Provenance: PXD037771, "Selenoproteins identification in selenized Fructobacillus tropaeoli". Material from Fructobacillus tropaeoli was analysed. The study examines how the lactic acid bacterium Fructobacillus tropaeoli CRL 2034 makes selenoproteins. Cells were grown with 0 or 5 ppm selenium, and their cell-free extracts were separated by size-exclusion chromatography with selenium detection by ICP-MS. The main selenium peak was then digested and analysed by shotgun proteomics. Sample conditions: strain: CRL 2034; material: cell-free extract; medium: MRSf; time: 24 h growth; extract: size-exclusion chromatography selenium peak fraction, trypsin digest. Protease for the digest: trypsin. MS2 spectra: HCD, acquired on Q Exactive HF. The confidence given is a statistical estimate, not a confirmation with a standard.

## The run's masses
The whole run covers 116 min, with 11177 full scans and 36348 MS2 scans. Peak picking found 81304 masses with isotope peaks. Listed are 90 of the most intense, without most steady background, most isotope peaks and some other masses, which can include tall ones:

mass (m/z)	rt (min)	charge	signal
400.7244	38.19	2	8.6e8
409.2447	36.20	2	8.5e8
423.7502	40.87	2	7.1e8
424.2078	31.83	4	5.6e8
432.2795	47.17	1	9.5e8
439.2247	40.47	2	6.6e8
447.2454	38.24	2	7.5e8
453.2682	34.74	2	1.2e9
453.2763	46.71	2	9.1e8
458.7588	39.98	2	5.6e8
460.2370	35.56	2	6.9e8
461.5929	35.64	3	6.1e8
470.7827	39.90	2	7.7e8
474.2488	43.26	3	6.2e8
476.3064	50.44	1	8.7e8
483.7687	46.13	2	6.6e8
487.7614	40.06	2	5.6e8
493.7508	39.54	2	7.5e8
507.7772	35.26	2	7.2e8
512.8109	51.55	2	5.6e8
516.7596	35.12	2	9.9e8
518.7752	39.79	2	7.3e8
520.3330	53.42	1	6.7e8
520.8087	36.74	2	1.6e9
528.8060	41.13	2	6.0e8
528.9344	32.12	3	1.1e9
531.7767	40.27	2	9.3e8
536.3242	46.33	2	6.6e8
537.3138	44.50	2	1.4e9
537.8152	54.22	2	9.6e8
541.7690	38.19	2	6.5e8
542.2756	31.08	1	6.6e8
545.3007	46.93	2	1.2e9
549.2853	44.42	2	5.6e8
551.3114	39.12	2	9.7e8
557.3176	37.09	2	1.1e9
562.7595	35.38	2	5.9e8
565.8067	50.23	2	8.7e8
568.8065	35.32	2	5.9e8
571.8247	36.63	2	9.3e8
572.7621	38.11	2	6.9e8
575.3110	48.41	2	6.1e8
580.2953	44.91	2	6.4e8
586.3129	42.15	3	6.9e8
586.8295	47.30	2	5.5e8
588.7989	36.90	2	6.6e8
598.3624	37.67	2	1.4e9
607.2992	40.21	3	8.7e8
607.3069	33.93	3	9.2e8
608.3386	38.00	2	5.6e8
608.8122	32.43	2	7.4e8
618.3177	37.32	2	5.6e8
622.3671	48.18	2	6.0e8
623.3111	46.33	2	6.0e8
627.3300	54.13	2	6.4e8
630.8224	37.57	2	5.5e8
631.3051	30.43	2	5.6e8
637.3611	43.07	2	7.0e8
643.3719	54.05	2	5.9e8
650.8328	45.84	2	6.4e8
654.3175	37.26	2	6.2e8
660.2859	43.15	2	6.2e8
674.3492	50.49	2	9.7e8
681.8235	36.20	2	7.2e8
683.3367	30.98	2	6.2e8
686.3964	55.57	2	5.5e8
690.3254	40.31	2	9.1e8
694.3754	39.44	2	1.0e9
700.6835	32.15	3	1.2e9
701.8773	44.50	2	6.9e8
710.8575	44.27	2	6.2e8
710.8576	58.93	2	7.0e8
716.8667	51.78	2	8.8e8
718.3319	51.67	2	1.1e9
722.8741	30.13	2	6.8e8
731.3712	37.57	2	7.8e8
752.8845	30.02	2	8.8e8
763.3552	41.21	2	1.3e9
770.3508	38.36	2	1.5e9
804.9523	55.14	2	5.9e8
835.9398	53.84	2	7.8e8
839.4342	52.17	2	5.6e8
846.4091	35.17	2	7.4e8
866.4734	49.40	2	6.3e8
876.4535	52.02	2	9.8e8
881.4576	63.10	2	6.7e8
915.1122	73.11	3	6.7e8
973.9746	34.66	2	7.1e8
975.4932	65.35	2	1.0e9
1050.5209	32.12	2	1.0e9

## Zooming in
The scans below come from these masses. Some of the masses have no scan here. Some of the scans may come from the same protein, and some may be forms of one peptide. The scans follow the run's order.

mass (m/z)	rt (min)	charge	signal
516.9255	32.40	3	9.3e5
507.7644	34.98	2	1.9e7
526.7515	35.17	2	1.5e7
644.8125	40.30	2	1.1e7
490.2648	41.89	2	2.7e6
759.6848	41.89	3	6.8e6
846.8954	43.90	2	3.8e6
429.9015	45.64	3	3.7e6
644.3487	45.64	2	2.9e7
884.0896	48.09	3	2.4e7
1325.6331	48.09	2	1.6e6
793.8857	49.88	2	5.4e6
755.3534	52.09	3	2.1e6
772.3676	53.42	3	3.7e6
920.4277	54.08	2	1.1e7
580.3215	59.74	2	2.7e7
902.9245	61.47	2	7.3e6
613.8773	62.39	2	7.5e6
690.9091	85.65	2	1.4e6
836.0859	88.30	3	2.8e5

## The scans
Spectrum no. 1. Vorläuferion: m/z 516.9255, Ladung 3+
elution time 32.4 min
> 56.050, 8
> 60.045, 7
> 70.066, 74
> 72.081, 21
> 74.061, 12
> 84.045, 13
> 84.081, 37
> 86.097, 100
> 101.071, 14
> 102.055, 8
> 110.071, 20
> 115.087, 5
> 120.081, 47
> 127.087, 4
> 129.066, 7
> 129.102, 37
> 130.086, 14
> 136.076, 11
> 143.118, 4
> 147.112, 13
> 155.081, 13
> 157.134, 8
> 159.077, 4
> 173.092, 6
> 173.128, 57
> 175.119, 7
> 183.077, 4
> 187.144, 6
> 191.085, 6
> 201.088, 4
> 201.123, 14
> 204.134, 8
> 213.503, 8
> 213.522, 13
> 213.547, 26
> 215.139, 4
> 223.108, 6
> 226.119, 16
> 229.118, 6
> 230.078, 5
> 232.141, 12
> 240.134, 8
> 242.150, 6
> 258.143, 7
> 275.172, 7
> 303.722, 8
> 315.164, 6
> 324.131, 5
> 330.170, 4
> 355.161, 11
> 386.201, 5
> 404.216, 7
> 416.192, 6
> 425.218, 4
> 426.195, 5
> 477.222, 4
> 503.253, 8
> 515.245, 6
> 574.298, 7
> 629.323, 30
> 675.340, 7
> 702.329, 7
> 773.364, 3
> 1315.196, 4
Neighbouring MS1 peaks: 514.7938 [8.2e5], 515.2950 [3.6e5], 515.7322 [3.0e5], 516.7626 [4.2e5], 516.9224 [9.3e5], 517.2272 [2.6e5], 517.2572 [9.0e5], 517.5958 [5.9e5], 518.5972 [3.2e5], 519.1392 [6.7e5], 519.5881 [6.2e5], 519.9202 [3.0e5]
Candidates: {"SLEKEDFAPQEAGK": "99%"}
Protein: Cysteine--tRNA ligase (cysS, A0A3F3H0W4)
Peak annotations: 86.097 is imm(L/I), 70.066 is imm(P), 173.128 is a2, 120.081 is imm(F), 129.102 is y1-H2O, 84.081 is imm(K-NH3), 629.323 is y6, 226.119 is int(PQ), 201.123 is b2, 101.071 is imm(Q), 130.086 is y1-NH3, 147.112 is y1, 84.045 is imm(E-H2O), 74.061 is y1^2, 355.161 is int(PQE), 204.134 is y2, 102.055 is imm(E), 129.066 is int(AG), 275.172 is y3, 60.045 is a1, 404.216 is y4, 702.329 is b6, 258.143 is y3-NH3, 173.092 is int(EA-CO), 315.164 is y6^2, 515.245 is y5-NH3, 416.192 is b7-H2O^2, 426.195 is int(APQE), 386.201 is y4-H2O, 183.077 is int(EA-H2O), 201.088 is int(EA), 330.170 is b3

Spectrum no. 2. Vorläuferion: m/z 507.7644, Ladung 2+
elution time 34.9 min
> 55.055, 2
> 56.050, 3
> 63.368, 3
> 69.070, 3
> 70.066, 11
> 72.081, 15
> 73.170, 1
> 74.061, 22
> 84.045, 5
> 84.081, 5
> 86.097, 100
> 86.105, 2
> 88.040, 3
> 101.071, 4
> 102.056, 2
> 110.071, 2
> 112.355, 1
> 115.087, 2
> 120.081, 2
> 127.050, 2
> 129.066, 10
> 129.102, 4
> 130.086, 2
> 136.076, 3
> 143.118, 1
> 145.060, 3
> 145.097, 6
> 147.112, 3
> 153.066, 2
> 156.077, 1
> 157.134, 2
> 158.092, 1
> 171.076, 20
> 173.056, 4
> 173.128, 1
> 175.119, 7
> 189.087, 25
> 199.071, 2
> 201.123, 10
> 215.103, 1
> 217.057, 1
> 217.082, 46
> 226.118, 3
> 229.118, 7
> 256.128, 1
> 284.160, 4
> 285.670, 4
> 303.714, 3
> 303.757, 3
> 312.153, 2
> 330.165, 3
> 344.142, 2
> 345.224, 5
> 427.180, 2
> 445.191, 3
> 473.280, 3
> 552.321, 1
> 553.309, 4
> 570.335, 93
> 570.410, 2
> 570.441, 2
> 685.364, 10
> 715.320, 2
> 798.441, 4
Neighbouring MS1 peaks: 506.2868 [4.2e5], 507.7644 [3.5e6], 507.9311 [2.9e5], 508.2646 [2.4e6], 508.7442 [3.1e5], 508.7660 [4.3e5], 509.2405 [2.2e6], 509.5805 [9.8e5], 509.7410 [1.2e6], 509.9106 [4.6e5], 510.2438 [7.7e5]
Candidates: {"TDIDPQGLR": "99%"}
Protein: Cysteine--tRNA ligase (cysS, A0A3F3H0W4)
Peak annotations: 86.097 is imm(L/I), 570.335 is y5, 217.082 is b2, 189.087 is a2, 74.061 is a1, 70.066 is imm(P), 201.123 is int(DI-CO), 685.364 is y6, 229.118 is int(DI), 175.119 is y1, 84.045 is imm(Q-NH3), 345.224 is y3, 798.441 is y7, 101.071 is imm(Q), 553.309 is y5-NH3, 285.670 is y5^2, 330.165 is b3, 226.118 is int(PQ), 473.280 is y4, 445.191 is b4, 88.040 is imm(D), 312.153 is b3-H2O, 344.142 is int(DID), 427.180 is b4-H2O, 199.071 is b2-H2O, 158.092 is y1-NH3

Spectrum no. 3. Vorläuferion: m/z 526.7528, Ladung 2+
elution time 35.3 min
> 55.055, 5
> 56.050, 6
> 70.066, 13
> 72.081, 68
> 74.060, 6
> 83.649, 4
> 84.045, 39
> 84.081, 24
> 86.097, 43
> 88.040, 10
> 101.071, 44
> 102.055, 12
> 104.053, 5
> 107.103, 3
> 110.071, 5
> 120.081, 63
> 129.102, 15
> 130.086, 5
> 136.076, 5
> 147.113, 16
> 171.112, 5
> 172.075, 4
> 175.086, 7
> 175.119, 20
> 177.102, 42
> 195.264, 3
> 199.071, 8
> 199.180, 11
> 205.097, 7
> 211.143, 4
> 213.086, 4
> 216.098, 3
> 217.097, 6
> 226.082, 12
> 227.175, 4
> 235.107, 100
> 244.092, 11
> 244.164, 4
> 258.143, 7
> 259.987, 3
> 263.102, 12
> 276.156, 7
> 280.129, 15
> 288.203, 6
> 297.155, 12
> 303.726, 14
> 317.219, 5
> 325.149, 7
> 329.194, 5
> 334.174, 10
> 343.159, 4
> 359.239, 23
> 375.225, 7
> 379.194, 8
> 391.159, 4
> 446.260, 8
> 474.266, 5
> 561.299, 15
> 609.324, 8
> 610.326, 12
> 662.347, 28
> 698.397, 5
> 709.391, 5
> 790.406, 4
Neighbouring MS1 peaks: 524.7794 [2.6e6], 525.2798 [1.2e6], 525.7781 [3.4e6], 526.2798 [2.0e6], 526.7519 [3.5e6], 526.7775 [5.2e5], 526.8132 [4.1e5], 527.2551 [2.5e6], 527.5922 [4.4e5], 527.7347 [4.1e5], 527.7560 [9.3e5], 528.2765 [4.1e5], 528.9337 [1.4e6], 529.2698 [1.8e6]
Candidates: {"DFQTSDAIR": "99%"}
Protein: Cysteine--tRNA ligase (cysS, A0A3F3H0W4)
Peak annotations: 235.107 is a2, 120.081 is imm(F), 101.071 is imm(Q), 86.097 is imm(L/I), 84.045 is imm(Q-NH3), 662.347 is y6, 359.239 is y3, 175.119 is y1, 561.299 is y5, 263.102 is b2, 88.040 is a1, 74.060 is imm(T), 288.203 is y2, 474.266 is y4, 391.159 is b3, 790.406 is y7
Further peaks fit a co-eluting peptide: ENVVYAVEK/2 at m/z 525.78, with 147.113 is y1, 244.092 is b2, 276.156 is y2, 343.159 is b3, 375.225 is y3, 446.260 is y4, 609.324 is y5

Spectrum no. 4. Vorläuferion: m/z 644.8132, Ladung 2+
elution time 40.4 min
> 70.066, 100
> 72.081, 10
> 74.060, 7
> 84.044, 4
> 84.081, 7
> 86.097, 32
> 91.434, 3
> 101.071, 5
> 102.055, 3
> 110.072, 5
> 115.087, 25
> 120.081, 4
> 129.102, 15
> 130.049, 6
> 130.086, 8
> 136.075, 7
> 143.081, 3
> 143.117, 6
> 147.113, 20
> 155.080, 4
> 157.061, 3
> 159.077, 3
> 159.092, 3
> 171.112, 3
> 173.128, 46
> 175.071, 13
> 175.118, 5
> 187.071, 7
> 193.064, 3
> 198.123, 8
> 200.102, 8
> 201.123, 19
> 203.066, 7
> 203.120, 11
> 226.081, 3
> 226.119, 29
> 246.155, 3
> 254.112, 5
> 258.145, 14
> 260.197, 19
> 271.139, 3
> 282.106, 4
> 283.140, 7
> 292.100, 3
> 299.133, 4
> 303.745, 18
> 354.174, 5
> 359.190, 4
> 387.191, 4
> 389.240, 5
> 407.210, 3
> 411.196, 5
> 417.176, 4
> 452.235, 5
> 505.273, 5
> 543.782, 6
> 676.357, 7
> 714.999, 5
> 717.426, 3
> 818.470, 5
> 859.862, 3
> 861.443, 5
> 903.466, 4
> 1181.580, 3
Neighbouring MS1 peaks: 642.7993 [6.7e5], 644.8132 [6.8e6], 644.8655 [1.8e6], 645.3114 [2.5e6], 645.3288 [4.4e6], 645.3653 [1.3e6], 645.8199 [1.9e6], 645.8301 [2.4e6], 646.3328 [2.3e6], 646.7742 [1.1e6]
Candidates: {"DSPQGQTWELK": "99%"}
Protein: Cysteine--tRNA ligase (cysS, A0A3F3H0W4)
Peak annotations: 70.066 is imm(P), 86.097 is imm(L/I), 147.113 is y1, 260.197 is y2, 129.102 is y1-H2O, 175.071 is a2, 130.086 is y1-NH3, 74.060 is imm(T), 84.081 is imm(K-NH3), 203.066 is b2, 283.140 is int(PQG), 543.782 is y9^2, 101.071 is imm(Q), 861.443 is y7, 389.240 is y3, 411.196 is int(PQGQ), 84.044 is imm(E-H2O), 417.176 is int(TWE), 282.106 is b3-H2O, 159.092 is imm(W), 102.055 is imm(E)
Further peaks fit a co-eluting peptide: AAGATVTLVAATSR/2 at m/z 644.87, with 143.081 is b2, 175.118 is y1, 200.102 is b3, 271.139 is b4, 505.273 is y5, 717.426 is y7, 818.470 is y8

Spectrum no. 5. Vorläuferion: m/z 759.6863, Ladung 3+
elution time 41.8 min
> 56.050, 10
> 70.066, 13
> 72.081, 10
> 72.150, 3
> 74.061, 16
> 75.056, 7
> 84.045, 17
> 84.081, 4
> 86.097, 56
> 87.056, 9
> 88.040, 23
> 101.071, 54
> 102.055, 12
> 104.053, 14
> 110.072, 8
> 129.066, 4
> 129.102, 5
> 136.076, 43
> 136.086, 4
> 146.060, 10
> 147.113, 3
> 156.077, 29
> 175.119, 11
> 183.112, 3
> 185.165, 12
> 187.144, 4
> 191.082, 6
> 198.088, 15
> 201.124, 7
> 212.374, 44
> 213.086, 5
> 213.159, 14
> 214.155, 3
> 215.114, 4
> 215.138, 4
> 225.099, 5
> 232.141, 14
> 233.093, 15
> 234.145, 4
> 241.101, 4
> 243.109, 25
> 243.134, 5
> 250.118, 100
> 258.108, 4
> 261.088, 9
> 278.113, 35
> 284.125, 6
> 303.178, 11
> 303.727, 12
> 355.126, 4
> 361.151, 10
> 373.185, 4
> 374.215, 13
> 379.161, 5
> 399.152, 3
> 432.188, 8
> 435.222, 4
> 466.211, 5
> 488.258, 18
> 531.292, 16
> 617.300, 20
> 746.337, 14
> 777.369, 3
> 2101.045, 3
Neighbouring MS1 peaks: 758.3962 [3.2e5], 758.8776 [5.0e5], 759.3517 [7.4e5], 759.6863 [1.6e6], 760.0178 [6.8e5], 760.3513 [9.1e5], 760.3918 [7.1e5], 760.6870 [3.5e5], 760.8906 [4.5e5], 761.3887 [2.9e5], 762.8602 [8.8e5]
Candidates: {"NYTALSHQNMEQLEENAAGR selected as M+1": "90%"}
Protein: Cysteine--tRNA ligase (cysS, A0A3F3H0W4)
Peak annotations: 250.118 is a2, 86.097 is imm(L/I), 101.071 is imm(Q), 136.076 is imm(Y), 278.113 is b2, 243.109 is int(QN), 617.300 is y6, 488.258 is y5, 84.045 is imm(E-H2O), 74.061 is imm(T), 104.053 is imm(M), 746.337 is y7, 232.141 is y2, 374.215 is y4, 102.055 is imm(E), 175.119 is y1, 303.178 is y3, 361.151 is b3-H2O, 87.056 is a1, 261.088 is b2-NH3, 432.188 is b4-H2O, 110.072 is imm(H), 201.124 is int(LS), 379.161 is b3, 225.099 is int(SH), 243.134 is int(LE), 215.114 is y2-NH3, 258.108 is int(EQ), 129.066 is int(AG), 215.138 is int(LE-CO), 183.112 is int(LS-H2O)

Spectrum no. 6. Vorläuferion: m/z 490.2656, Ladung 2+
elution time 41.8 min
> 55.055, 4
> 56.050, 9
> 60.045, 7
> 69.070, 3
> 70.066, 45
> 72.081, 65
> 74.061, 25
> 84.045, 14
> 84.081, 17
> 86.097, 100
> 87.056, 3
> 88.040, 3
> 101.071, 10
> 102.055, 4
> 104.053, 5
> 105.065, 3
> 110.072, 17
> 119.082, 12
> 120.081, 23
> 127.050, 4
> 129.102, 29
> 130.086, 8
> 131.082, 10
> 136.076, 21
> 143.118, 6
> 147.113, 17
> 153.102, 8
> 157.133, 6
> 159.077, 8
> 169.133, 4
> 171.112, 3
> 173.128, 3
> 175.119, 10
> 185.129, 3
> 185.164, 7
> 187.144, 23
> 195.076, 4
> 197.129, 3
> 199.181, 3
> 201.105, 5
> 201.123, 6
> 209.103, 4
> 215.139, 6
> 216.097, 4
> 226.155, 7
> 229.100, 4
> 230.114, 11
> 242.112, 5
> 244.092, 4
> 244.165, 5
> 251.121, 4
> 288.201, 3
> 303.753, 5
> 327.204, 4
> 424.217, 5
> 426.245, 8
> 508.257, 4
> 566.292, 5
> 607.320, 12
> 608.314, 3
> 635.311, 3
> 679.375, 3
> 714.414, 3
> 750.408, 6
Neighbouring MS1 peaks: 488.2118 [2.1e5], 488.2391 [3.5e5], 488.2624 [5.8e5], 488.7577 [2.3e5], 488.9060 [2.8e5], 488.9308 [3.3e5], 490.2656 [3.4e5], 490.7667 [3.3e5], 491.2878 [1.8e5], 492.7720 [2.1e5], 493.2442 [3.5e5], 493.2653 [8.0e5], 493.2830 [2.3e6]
Candidates: {"SAVAFDTIR": "75%", "SAAVFDTIR": "5%", "other": "20%"}
Two adjacent residues could be the other way round.
Protein: Cysteine--tRNA ligase (cysS, A0A3F3H0W4), if the peptide is right
Peak annotations for the leading candidate: 86.097 is imm(L/I), 72.081 is imm(V), 74.061 is imm(T), 120.081 is imm(F), 131.082 is a2, 175.119 is y1, 159.077 is b2, 60.045 is a1, 288.201 is y2, 88.040 is imm(D)

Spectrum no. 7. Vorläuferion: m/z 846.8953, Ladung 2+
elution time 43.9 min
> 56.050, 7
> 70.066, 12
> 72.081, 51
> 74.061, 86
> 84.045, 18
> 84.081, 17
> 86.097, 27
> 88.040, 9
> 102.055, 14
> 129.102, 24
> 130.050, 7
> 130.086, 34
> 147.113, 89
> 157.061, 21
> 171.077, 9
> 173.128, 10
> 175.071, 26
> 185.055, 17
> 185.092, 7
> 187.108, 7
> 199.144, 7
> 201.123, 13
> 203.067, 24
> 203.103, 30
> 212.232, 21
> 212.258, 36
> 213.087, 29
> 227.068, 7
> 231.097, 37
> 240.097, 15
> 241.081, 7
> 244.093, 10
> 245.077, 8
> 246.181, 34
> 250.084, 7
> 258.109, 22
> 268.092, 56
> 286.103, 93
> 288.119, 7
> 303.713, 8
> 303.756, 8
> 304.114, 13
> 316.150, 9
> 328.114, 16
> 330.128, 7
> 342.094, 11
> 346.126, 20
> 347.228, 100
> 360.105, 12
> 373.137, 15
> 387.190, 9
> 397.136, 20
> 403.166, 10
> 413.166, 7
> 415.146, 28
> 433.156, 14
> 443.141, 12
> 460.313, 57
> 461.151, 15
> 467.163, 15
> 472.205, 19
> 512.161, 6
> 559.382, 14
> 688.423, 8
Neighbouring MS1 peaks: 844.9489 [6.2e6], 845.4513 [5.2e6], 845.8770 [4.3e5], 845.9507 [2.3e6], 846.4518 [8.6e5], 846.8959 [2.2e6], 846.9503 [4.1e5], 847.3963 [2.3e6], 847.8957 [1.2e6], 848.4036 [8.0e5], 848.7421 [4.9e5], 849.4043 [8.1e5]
Candidates: {"DSTEDDVDQEVITVK": "99%"}
Protein: GTP cyclohydrolase 1 (folE, A0A3F3GZW0)
Peak annotations: 347.228 is y3, 286.103 is b3-H2O, 147.113 is y1, 74.061 is imm(T), 460.313 is y4, 72.081 is imm(V), 231.097 is int(TE), 130.086 is y1-NH3, 246.181 is y2, 203.103 is int(TE-CO), 213.087 is int(TE-H2O), 415.146 is b4-H2O, 86.097 is imm(L/I), 175.071 is a2, 129.102 is y1-H2O, 203.067 is b2, 258.109 is int(QE), 346.126 is int(TED), 472.205 is int(VDQE), 84.045 is imm(E-H2O), 185.055 is b2-H2O, 84.081 is imm(K-NH3), 328.114 is int(TED-H2O), 240.097 is int(QE-H2O), 461.151 is int(TEDD), 373.137 is int(DQE), 433.156 is b4, 559.382 is y5, 102.055 is imm(E), 304.114 is b3, 201.123 is int(TV), 360.105 is int(EDD), 342.094 is int(EDD-H2O), 244.093 is int(DQ), 173.128 is int(TV-CO), 88.040 is a1, 245.077 is int(ED), 688.423 is y6, 227.068 is int(ED-H2O), 330.128 is int(DDV)

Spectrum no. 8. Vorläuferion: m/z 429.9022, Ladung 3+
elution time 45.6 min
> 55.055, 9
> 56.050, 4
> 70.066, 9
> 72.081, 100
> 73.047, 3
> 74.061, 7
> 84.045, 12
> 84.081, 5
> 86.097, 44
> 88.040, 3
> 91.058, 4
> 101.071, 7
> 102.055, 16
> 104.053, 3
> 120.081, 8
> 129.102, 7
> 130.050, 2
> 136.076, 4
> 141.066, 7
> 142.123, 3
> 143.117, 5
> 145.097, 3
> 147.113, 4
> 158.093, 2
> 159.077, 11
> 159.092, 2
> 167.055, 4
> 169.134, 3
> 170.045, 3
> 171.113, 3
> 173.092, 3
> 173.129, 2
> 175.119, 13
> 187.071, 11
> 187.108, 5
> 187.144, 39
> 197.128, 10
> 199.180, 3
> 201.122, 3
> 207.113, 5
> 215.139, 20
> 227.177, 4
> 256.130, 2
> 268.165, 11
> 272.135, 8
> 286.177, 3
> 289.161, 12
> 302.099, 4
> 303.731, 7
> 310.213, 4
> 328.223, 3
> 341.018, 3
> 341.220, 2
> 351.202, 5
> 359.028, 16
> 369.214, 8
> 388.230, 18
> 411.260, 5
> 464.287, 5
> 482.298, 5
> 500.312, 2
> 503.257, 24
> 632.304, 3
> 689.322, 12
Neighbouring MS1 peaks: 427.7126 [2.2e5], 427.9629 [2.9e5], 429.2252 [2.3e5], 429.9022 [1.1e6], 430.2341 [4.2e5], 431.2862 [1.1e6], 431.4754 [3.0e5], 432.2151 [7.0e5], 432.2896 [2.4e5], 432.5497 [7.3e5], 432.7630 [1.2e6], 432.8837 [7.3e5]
Candidates: {"TILTAVGEDVNR": "99%"}
Protein: GTP cyclohydrolase 1 (folE, A0A3F3GZW0)
Peak annotations: 72.081 is imm(V), 86.097 is imm(L/I), 187.144 is a2, 503.257 is y4, 215.139 is b2, 388.230 is y3, 102.055 is imm(E), 175.119 is y1, 84.045 is imm(E-H2O), 689.322 is y6, 289.161 is y2, 159.077 is int(GE-CO), 268.165 is int(LTA-H2O), 187.071 is int(GE), 197.128 is b2-H2O, 272.135 is y2-NH3, 74.061 is a1, 411.260 is b4-H2O, 482.298 is b5-H2O, 143.117 is int(AV-CO), 227.177 is int(IL), 302.099 is int(GED), 310.213 is b3-H2O, 199.180 is int(IL-CO), 173.092 is int(TA), 88.040 is imm(D), 328.223 is b3, 632.304 is y5, 171.113 is int(AV), 145.097 is int(TA-CO), 286.177 is int(LTA), 500.312 is b5, 158.093 is y1-NH3

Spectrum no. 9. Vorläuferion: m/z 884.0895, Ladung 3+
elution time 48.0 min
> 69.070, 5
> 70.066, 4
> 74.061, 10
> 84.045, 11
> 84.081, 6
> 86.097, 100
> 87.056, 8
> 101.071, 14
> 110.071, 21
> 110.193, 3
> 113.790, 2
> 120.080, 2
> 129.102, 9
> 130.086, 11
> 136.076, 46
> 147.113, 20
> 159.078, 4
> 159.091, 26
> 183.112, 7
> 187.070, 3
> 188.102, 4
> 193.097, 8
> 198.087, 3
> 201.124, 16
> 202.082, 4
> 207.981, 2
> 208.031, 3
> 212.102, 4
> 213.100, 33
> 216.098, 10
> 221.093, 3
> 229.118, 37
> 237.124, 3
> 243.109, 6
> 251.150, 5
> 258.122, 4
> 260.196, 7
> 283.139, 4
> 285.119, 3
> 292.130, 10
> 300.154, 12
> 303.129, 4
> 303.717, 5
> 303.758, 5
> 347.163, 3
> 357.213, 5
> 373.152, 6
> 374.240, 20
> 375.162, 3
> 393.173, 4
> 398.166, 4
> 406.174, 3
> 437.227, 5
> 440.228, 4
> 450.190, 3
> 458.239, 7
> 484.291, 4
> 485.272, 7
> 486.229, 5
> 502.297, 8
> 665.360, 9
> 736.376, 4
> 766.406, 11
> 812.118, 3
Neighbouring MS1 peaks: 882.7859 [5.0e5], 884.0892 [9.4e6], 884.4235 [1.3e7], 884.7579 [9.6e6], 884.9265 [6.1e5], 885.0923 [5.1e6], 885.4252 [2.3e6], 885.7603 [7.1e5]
Candidates: {"IDAWLHPGQDTSNTGYQTYQNLK": "90%"}
Protein: Peptodoglycan polymerase FtsW/RodA/SpoVE (FtsW) (FTRO_0040170, A0A3F3H313)
Peak annotations: 86.097 is imm(L/I), 136.076 is imm(Y), 229.118 is b2, 159.091 is imm(W), 110.071 is imm(H), 147.113 is y1, 374.240 is y3, 201.124 is a2, 101.071 is imm(Q), 300.154 is b3, 84.045 is imm(Q-NH3), 130.086 is y1-NH3, 766.406 is y6, 216.098 is int(NT), 292.130 is int(YQ), 74.061 is y1^2, 129.102 is y1-H2O, 665.360 is y5, 502.297 is y4, 87.056 is imm(N), 193.097 is int(GY-CO), 260.196 is y2, 485.272 is y4-NH3, 458.239 is a4, 373.152 is int(DAW), 84.081 is imm(K-NH3), 243.109 is int(QN), 486.229 is b4, 357.213 is y3-NH3, 437.227 is int(WLH), 251.150 is int(LH), 70.066 is imm(P), 258.122 is int(AW), 393.173 is int(YQT), 159.078 is int(TG), 188.102 is int(NT-CO), 736.376 is b6, 398.166 is int(PGQD), 202.082 is int(SN), 283.139 is int(PGQ), 303.129 is int(TSN), 406.174 is int(YQN), 221.093 is int(GY), 198.087 is int(NT-H2O), 285.119 is int(TSN-H2O), 187.070 is int(DA)

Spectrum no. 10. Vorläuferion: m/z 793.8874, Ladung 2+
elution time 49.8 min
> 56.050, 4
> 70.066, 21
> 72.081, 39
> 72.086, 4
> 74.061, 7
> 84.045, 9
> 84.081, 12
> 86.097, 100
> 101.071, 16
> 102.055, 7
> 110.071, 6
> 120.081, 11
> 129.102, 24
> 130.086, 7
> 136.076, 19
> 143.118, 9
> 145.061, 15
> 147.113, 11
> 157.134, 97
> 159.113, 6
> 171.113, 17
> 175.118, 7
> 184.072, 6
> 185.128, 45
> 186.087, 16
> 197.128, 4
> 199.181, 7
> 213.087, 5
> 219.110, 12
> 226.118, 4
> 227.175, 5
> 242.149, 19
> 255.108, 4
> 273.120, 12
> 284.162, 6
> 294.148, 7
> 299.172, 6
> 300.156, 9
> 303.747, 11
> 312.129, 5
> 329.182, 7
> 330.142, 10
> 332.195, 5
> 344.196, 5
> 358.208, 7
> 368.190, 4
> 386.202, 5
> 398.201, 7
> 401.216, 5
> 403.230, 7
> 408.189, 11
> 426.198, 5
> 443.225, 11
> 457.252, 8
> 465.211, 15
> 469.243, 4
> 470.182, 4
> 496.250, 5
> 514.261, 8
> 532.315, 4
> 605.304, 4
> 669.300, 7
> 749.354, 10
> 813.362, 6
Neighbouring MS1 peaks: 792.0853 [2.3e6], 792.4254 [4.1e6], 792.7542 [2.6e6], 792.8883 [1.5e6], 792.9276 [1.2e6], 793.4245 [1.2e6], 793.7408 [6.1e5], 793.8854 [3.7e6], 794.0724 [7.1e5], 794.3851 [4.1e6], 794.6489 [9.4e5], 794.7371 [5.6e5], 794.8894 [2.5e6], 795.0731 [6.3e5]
Candidates: {"AIGSGQLFGSGFGNM[Oxidation]K": "99%"}
Protein: Peptodoglycan polymerase FtsW/RodA/SpoVE (FtsW) (FTRO_0040170, A0A3F3H313)
Peak annotations: 86.097 is imm(L/I), 157.134 is a2, 185.128 is b2, 129.102 is y1-H2O, 242.149 is b3, 171.113 is int(IG), 101.071 is imm(Q), 186.087 is int(GQ), 145.061 is int(GS), 465.211 is y4, 273.120 is int(SGQ), 84.081 is imm(K-NH3), 120.081 is imm(F), 408.189 is y3, 147.113 is y1, 330.142 is int(GSGQ), 749.354 is y15-H2O^2, 143.118 is int(IG-CO), 84.045 is imm(Q-NH3), 514.261 is b6, 294.148 is y2, 358.208 is a5, 130.086 is y1-NH3, 329.182 is b4, 669.300 is y6, 299.172 is int(GQL), 813.362 is y8, 496.250 is b6-H2O, 401.216 is y4-CH4SO, 386.202 is b5, 605.304 is y6-CH4SO, 368.190 is b5-H2O, 255.108 is int(SGQ-H2O)

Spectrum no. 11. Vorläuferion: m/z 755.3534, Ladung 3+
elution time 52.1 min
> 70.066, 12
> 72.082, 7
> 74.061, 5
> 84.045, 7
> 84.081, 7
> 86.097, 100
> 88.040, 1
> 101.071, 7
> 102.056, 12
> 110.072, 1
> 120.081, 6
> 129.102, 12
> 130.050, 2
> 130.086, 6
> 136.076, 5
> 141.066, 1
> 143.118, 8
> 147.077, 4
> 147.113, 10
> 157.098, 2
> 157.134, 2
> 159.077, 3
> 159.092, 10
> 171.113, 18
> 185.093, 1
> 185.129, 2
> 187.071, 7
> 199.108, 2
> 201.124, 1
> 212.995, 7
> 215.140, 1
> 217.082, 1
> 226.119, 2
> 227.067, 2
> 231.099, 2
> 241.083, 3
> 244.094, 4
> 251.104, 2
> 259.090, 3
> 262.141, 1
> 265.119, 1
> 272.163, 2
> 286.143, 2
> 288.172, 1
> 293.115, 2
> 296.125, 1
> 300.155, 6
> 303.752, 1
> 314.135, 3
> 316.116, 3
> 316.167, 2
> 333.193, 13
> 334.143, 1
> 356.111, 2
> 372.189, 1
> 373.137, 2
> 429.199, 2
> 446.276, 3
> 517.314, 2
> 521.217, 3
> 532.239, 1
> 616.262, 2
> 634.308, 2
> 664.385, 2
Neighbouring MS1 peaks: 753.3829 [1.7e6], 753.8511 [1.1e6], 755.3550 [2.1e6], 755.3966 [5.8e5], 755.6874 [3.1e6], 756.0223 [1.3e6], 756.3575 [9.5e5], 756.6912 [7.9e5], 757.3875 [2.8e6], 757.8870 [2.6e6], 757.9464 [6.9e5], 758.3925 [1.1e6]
Candidates: {"LGEEDQEDKQDPTDFALWK": "90%"}
Protein: Cysteine--tRNA ligase (cysS, A0A3F3H0W4)
Peak annotations: 86.097 is imm(L/I), 171.113 is b2, 333.193 is y2, 70.066 is imm(P), 102.056 is imm(E), 129.102 is y1-H2O, 159.092 is imm(W), 147.113 is y1, 143.118 is a2, 101.071 is imm(Q), 84.045 is imm(E-H2O), 84.081 is imm(K-NH3), 187.071 is int(GE), 120.081 is imm(F), 130.086 is y1-NH3, 300.155 is b3, 74.061 is y1^2, 244.094 is int(DQ), 316.116 is int(GEE), 446.276 is y3, 241.083 is int(EE-H2O), 314.135 is int(DPT), 259.090 is int(EE), 159.077 is int(GE-CO), 664.385 is y5, 517.314 is y4, 272.163 is a3, 316.167 is y2-NH3, 185.129 is int(AL), 373.137 is int(EDQ), 429.199 is b4, 231.099 is int(EE-CO), 199.108 is int(PT), 157.134 is int(AL-CO), 372.189 is int(DKQ), 88.040 is imm(D), 532.239 is int(PTDFA), 296.125 is int(DPT-H2O), 217.082 is int(TD)

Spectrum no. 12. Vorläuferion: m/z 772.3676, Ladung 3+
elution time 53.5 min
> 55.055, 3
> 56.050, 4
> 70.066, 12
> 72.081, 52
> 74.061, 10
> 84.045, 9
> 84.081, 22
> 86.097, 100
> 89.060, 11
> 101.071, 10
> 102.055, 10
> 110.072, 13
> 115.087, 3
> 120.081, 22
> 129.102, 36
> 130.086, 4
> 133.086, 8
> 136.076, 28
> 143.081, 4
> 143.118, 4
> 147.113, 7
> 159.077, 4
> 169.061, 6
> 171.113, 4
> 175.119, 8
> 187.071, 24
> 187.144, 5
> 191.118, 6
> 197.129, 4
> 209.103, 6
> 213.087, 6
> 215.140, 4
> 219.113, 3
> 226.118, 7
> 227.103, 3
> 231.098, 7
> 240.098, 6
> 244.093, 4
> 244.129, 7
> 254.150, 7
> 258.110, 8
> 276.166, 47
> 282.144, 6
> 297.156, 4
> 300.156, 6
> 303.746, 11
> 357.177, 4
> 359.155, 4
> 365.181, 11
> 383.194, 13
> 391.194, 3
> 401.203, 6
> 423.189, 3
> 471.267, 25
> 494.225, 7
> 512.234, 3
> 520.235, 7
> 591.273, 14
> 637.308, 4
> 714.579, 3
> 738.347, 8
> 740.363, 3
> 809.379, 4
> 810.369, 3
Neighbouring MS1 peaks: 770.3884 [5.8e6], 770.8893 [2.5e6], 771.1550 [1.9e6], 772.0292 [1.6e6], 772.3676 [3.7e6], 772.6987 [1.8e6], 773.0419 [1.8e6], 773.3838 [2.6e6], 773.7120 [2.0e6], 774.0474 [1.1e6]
Candidates: {"EGLTEQEVADKYAAAFAEDTR selected as M+1": "99%"}
Protein: Cysteine--tRNA ligase (cysS, A0A3F3H0W4)
Peak annotations: 86.097 is imm(L/I), 72.081 is imm(V), 276.166 is y2, 136.076 is imm(Y), 187.071 is b2, 84.081 is imm(K-NH3), 120.081 is imm(F), 591.273 is y5, 383.194 is b4-H2O, 101.071 is imm(Q), 74.061 is imm(T), 102.055 is a1, 84.045 is imm(E-H2O), 175.119 is y1, 738.347 is y6, 258.110 is int(EQ), 231.098 is int(TE), 520.235 is y4, 244.129 is int(DK), 169.061 is b2-H2O, 240.098 is int(EQ-H2O), 401.203 is b4, 191.118 is int(AF-CO), 282.144 is b3-H2O, 300.156 is b3, 213.087 is int(TE-H2O), 187.144 is int(LT-CO), 143.118 is int(GL-CO), 809.379 is y7, 143.081 is int(AA), 171.113 is int(GL), 215.140 is int(LT), 359.155 is int(TEQ), 197.129 is int(LT-H2O), 159.077 is a2, 357.177 is int(QEV), 512.234 is b5-H2O, 391.194 is y3, 115.087 is int(AA-CO), 219.113 is int(AF)

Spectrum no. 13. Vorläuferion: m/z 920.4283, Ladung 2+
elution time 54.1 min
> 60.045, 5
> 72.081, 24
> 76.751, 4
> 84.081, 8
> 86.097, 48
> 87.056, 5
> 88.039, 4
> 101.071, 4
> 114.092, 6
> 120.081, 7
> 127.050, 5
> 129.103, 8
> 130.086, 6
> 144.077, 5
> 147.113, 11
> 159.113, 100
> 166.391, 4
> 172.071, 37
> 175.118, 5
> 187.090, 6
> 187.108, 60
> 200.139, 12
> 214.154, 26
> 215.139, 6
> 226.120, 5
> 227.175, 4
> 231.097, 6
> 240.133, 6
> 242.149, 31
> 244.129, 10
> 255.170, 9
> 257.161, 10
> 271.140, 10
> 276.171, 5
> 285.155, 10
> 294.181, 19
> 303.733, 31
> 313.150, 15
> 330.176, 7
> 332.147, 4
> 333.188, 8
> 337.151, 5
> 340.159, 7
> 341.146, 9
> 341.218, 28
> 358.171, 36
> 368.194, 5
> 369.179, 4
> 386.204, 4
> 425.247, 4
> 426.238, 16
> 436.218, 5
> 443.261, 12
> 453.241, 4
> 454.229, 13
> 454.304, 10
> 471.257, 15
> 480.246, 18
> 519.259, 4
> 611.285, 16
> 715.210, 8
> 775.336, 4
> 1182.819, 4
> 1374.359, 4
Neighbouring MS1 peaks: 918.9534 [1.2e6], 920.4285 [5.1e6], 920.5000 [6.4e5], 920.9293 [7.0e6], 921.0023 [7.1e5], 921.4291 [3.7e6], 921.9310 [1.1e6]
Candidates: {"SVGNITETTYYMGEFK": "99%"}
Protein: GTP cyclohydrolase 1 (folE, A0A3F3GZW0)
Peak annotations: 159.113 is a2, 187.108 is b2, 86.097 is imm(L/I), 172.071 is int(GN), 358.171 is b4, 72.081 is imm(V), 294.181 is y2, 480.246 is y4, 611.285 is y5, 471.257 is b5, 454.229 is b5-NH3, 443.261 is a5, 147.113 is y1, 285.155 is int(GNI), 244.129 is b3, 271.140 is int(VGN), 341.146 is b4-NH3, 129.103 is y1-H2O, 84.081 is imm(K-NH3), 340.159 is b4-H2O, 120.081 is imm(F), 330.176 is a4, 215.139 is int(IT), 231.097 is int(TE), 130.086 is y1-NH3, 144.077 is int(GN-CO), 226.120 is b3-H2O, 87.056 is imm(N), 276.171 is y2-H2O, 60.045 is a1, 332.147 is int(TET), 386.204 is int(GNIT), 453.241 is b5-H2O

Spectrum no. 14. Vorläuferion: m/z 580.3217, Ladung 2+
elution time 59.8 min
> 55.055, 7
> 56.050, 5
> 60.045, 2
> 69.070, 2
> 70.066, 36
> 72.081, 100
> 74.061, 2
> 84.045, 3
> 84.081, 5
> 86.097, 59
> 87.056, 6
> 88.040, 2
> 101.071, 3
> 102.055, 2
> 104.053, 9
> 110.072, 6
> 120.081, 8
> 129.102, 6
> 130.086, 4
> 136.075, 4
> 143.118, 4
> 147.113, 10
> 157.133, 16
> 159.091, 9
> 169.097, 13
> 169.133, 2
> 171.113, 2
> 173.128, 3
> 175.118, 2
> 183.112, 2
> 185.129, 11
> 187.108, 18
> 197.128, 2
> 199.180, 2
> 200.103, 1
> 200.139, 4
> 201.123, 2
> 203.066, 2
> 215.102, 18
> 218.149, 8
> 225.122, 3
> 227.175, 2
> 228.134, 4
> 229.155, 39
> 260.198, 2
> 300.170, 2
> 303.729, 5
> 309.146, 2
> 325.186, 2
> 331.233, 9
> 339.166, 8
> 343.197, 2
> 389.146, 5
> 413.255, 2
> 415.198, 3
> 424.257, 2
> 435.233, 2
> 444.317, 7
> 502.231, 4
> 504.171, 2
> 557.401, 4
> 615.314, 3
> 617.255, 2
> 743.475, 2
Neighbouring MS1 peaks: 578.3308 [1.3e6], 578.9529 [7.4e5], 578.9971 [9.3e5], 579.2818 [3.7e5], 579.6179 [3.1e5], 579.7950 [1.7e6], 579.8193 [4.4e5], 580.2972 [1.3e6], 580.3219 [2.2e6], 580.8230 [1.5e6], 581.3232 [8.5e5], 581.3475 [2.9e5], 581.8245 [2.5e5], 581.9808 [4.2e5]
Candidates: {"VDSDWLLLAK": "99%"}
Protein: Peptodoglycan polymerase FtsW/RodA/SpoVE (FtsW) (FTRO_0040170, A0A3F3H313)
Peak annotations: 72.081 is imm(V), 86.097 is imm(L/I), 215.102 is b2, 187.108 is a2, 157.133 is int(LA-CO), 185.129 is int(LA), 147.113 is y1, 159.091 is imm(W), 331.233 is y3, 218.149 is y2, 444.317 is y4, 129.102 is y1-H2O, 389.146 is int(SDW), 84.081 is imm(K-NH3), 130.086 is y1-NH3, 557.401 is y5, 502.231 is int(SDWL), 200.139 is y2-H2O, 415.198 is int(DWL), 227.175 is int(LL), 201.123 is y2-NH3, 300.170 is int(WL), 203.066 is int(DS), 743.475 is y6, 413.255 is int(WLL), 199.180 is int(LL-CO), 504.171 is int(DSDW), 88.040 is imm(D), 60.045 is imm(S)

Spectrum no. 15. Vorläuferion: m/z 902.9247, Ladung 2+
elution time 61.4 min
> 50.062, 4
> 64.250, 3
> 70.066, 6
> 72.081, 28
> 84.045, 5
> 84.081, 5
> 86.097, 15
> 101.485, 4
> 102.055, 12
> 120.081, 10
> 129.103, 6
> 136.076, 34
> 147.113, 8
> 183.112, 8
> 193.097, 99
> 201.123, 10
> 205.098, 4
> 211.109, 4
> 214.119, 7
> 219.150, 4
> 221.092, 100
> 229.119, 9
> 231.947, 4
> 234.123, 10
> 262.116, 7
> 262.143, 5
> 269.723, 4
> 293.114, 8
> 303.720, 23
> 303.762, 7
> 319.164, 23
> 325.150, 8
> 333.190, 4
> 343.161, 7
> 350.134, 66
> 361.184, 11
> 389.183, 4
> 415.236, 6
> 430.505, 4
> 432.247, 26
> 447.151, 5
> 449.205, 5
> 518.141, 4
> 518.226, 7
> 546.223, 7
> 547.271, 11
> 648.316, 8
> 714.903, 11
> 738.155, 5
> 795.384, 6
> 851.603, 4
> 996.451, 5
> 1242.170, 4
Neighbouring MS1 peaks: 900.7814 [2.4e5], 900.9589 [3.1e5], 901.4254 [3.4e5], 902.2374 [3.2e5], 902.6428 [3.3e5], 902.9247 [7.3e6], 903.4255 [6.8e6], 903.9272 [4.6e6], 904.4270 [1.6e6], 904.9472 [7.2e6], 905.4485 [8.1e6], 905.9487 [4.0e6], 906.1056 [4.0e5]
Candidates: {"GYEVNFVSNFTDLGDK": "99%"}
Protein: Cysteine--tRNA ligase (cysS, A0A3F3H0W4)
Peak annotations: 221.092 is b2, 193.097 is a2, 350.134 is b3, 136.076 is imm(Y), 72.081 is imm(V), 432.247 is y4, 319.164 is y3, 86.097 is imm(L/I), 102.055 is imm(E), 361.184 is int(VNF), 547.271 is y5, 120.081 is imm(F), 201.123 is int(EV-CO), 229.119 is int(EV), 293.114 is int(YE), 325.150 is int(EVN-H2O), 648.316 is y6, 147.113 is y1, 546.223 is b5-NH3, 214.119 is int(VN), 343.161 is int(EVN), 129.103 is y1-H2O, 795.384 is y7, 449.205 is b4, 996.451 is y9, 262.143 is y2, 84.045 is imm(E-H2O), 84.081 is imm(K-NH3), 211.109 is int(EV-H2O)

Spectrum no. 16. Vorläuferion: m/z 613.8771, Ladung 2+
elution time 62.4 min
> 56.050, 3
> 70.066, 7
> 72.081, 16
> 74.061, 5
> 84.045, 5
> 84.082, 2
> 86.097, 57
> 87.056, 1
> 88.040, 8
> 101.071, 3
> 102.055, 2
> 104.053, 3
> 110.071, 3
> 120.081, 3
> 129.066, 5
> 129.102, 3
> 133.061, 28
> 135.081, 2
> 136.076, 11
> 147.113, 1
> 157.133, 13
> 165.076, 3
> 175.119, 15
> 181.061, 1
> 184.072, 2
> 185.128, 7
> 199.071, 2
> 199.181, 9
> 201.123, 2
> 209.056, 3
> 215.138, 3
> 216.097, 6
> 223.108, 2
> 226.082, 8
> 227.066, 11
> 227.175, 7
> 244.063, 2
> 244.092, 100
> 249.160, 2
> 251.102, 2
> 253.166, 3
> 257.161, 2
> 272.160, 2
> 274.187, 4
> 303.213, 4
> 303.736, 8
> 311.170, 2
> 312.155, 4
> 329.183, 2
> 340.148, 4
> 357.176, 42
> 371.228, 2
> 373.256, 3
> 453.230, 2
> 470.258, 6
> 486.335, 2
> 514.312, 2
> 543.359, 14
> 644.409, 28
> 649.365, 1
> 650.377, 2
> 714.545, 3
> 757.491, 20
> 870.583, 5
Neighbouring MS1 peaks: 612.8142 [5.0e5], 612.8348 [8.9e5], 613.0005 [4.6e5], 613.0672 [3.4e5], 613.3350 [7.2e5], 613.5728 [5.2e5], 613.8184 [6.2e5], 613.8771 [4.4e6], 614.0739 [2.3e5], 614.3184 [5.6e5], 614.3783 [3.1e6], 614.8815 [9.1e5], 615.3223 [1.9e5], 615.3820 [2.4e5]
Candidates: {"DQLLITGLVVR": "99%"}
Protein: Cysteine--tRNA ligase (cysS, A0A3F3H0W4)
Peak annotations: 244.092 is b2, 86.097 is imm(L/I), 357.176 is b3, 644.409 is y6, 757.491 is y7, 72.081 is imm(V), 175.119 is y1, 543.359 is y5, 227.066 is b2-NH3, 199.181 is int(LL-CO), 88.040 is a1, 226.082 is b2-H2O, 227.175 is int(LL), 216.097 is a2, 470.258 is b4, 74.061 is imm(T), 84.045 is imm(Q-NH3), 870.583 is y8, 340.148 is b3-NH3, 274.187 is y2, 373.256 is y3, 101.071 is imm(Q), 215.138 is int(IT), 453.230 is b4-NH3, 257.161 is y2-NH3, 272.160 is int(ITG), 486.335 is y4, 329.183 is a3, 371.228 is int(TGLV)

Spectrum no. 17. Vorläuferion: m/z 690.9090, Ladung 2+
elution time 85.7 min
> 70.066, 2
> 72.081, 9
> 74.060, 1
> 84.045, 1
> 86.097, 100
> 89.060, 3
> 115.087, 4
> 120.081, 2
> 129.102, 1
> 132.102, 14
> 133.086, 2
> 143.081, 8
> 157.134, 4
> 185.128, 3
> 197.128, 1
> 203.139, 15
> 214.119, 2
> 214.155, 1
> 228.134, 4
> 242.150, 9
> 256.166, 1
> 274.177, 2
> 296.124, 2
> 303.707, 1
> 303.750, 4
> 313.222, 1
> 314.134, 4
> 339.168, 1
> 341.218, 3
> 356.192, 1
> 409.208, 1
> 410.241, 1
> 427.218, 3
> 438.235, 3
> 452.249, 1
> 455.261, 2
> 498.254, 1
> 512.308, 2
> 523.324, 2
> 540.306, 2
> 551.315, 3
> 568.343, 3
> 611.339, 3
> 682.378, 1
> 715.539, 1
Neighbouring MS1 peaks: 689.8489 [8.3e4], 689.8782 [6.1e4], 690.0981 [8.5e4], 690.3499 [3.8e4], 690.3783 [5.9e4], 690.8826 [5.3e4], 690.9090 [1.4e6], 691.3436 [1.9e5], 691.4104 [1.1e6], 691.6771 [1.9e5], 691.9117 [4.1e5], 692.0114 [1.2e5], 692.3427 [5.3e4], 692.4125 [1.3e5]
Candidates: unknown

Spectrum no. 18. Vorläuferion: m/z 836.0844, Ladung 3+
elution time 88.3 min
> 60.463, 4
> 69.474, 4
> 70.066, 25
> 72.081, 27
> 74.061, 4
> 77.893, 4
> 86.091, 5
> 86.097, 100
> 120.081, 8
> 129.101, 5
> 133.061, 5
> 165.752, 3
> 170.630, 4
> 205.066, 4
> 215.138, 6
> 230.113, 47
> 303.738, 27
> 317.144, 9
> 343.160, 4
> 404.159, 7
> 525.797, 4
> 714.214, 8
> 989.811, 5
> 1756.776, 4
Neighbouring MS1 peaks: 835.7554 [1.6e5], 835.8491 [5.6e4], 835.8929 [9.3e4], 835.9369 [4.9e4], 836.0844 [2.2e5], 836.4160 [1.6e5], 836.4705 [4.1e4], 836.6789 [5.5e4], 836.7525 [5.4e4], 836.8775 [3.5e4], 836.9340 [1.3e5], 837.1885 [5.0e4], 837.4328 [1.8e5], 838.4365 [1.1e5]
Candidates: no reliable match

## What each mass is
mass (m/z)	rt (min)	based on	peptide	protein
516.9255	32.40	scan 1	SLEKEDFAPQEAGK	cysS
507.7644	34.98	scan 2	TDIDPQGLR	cysS
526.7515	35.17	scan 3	DFQTSDAIR	cysS
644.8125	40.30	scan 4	DSPQGQTWELK	cysS
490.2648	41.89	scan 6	SAVAFDTIR (uncertain)	cysS, if the peptide is right
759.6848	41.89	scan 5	NYTALSHQNMEQLEENAAGR selected as M+1	cysS
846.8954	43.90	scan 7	DSTEDDVDQEVITVK	folE
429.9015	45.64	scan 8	TILTAVGEDVNR	folE
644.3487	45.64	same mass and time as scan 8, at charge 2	TILTAVGEDVNR	folE
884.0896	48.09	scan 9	IDAWLHPGQDTSNTGYQTYQNLK	Peptodoglycan polymerase FtsW/RodA/SpoVE (FtsW) (A0A3F3H313)
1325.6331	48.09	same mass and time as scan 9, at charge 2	IDAWLHPGQDTSNTGYQTYQNLK	Peptodoglycan polymerase FtsW/RodA/SpoVE (FtsW) (A0A3F3H313)
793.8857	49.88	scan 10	AIGSGQLFGSGFGNM[Oxidation]K	Peptodoglycan polymerase FtsW/RodA/SpoVE (FtsW) (A0A3F3H313)
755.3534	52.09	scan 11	LGEEDQEDKQDPTDFALWK	cysS
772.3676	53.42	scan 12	EGLTEQEVADKYAAAFAEDTR selected as M+1	cysS
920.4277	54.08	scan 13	SVGNITETTYYMGEFK	folE
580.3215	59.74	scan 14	VDSDWLLLAK	Peptodoglycan polymerase FtsW/RodA/SpoVE (FtsW) (A0A3F3H313)
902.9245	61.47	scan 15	GYEVNFVSNFTDLGDK	cysS
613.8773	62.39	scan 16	DQLLITGLVVR	cysS
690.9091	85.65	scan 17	unlabelled	-
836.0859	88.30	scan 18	unlabelled	-

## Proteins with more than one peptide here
- Scans 1, 2, 3, 4, 5, 11, 12, 15 and 16: 9 peptides of Cysteine--tRNA ligase (cysS, A0A3F3H0W4). These scans cover residues 9-22, 58-73, 81-101, 150-188, 287-295 and 440-470 of its 470 residues. Scan 6 may belong here too.
- Scans 7, 8 and 13: 3 peptides of GTP cyclohydrolase 1 (folE, A0A3F3GZW0). These scans cover residues 19-30, 62-76 and 164-179 of its 192 residues.
- Scans 9, 10 and 14: 3 peptides of Peptodoglycan polymerase FtsW/RodA/SpoVE (FtsW) (FTRO_0040170, A0A3F3H313). These scans cover residues 151-160 and 242-280 of its 403 residues.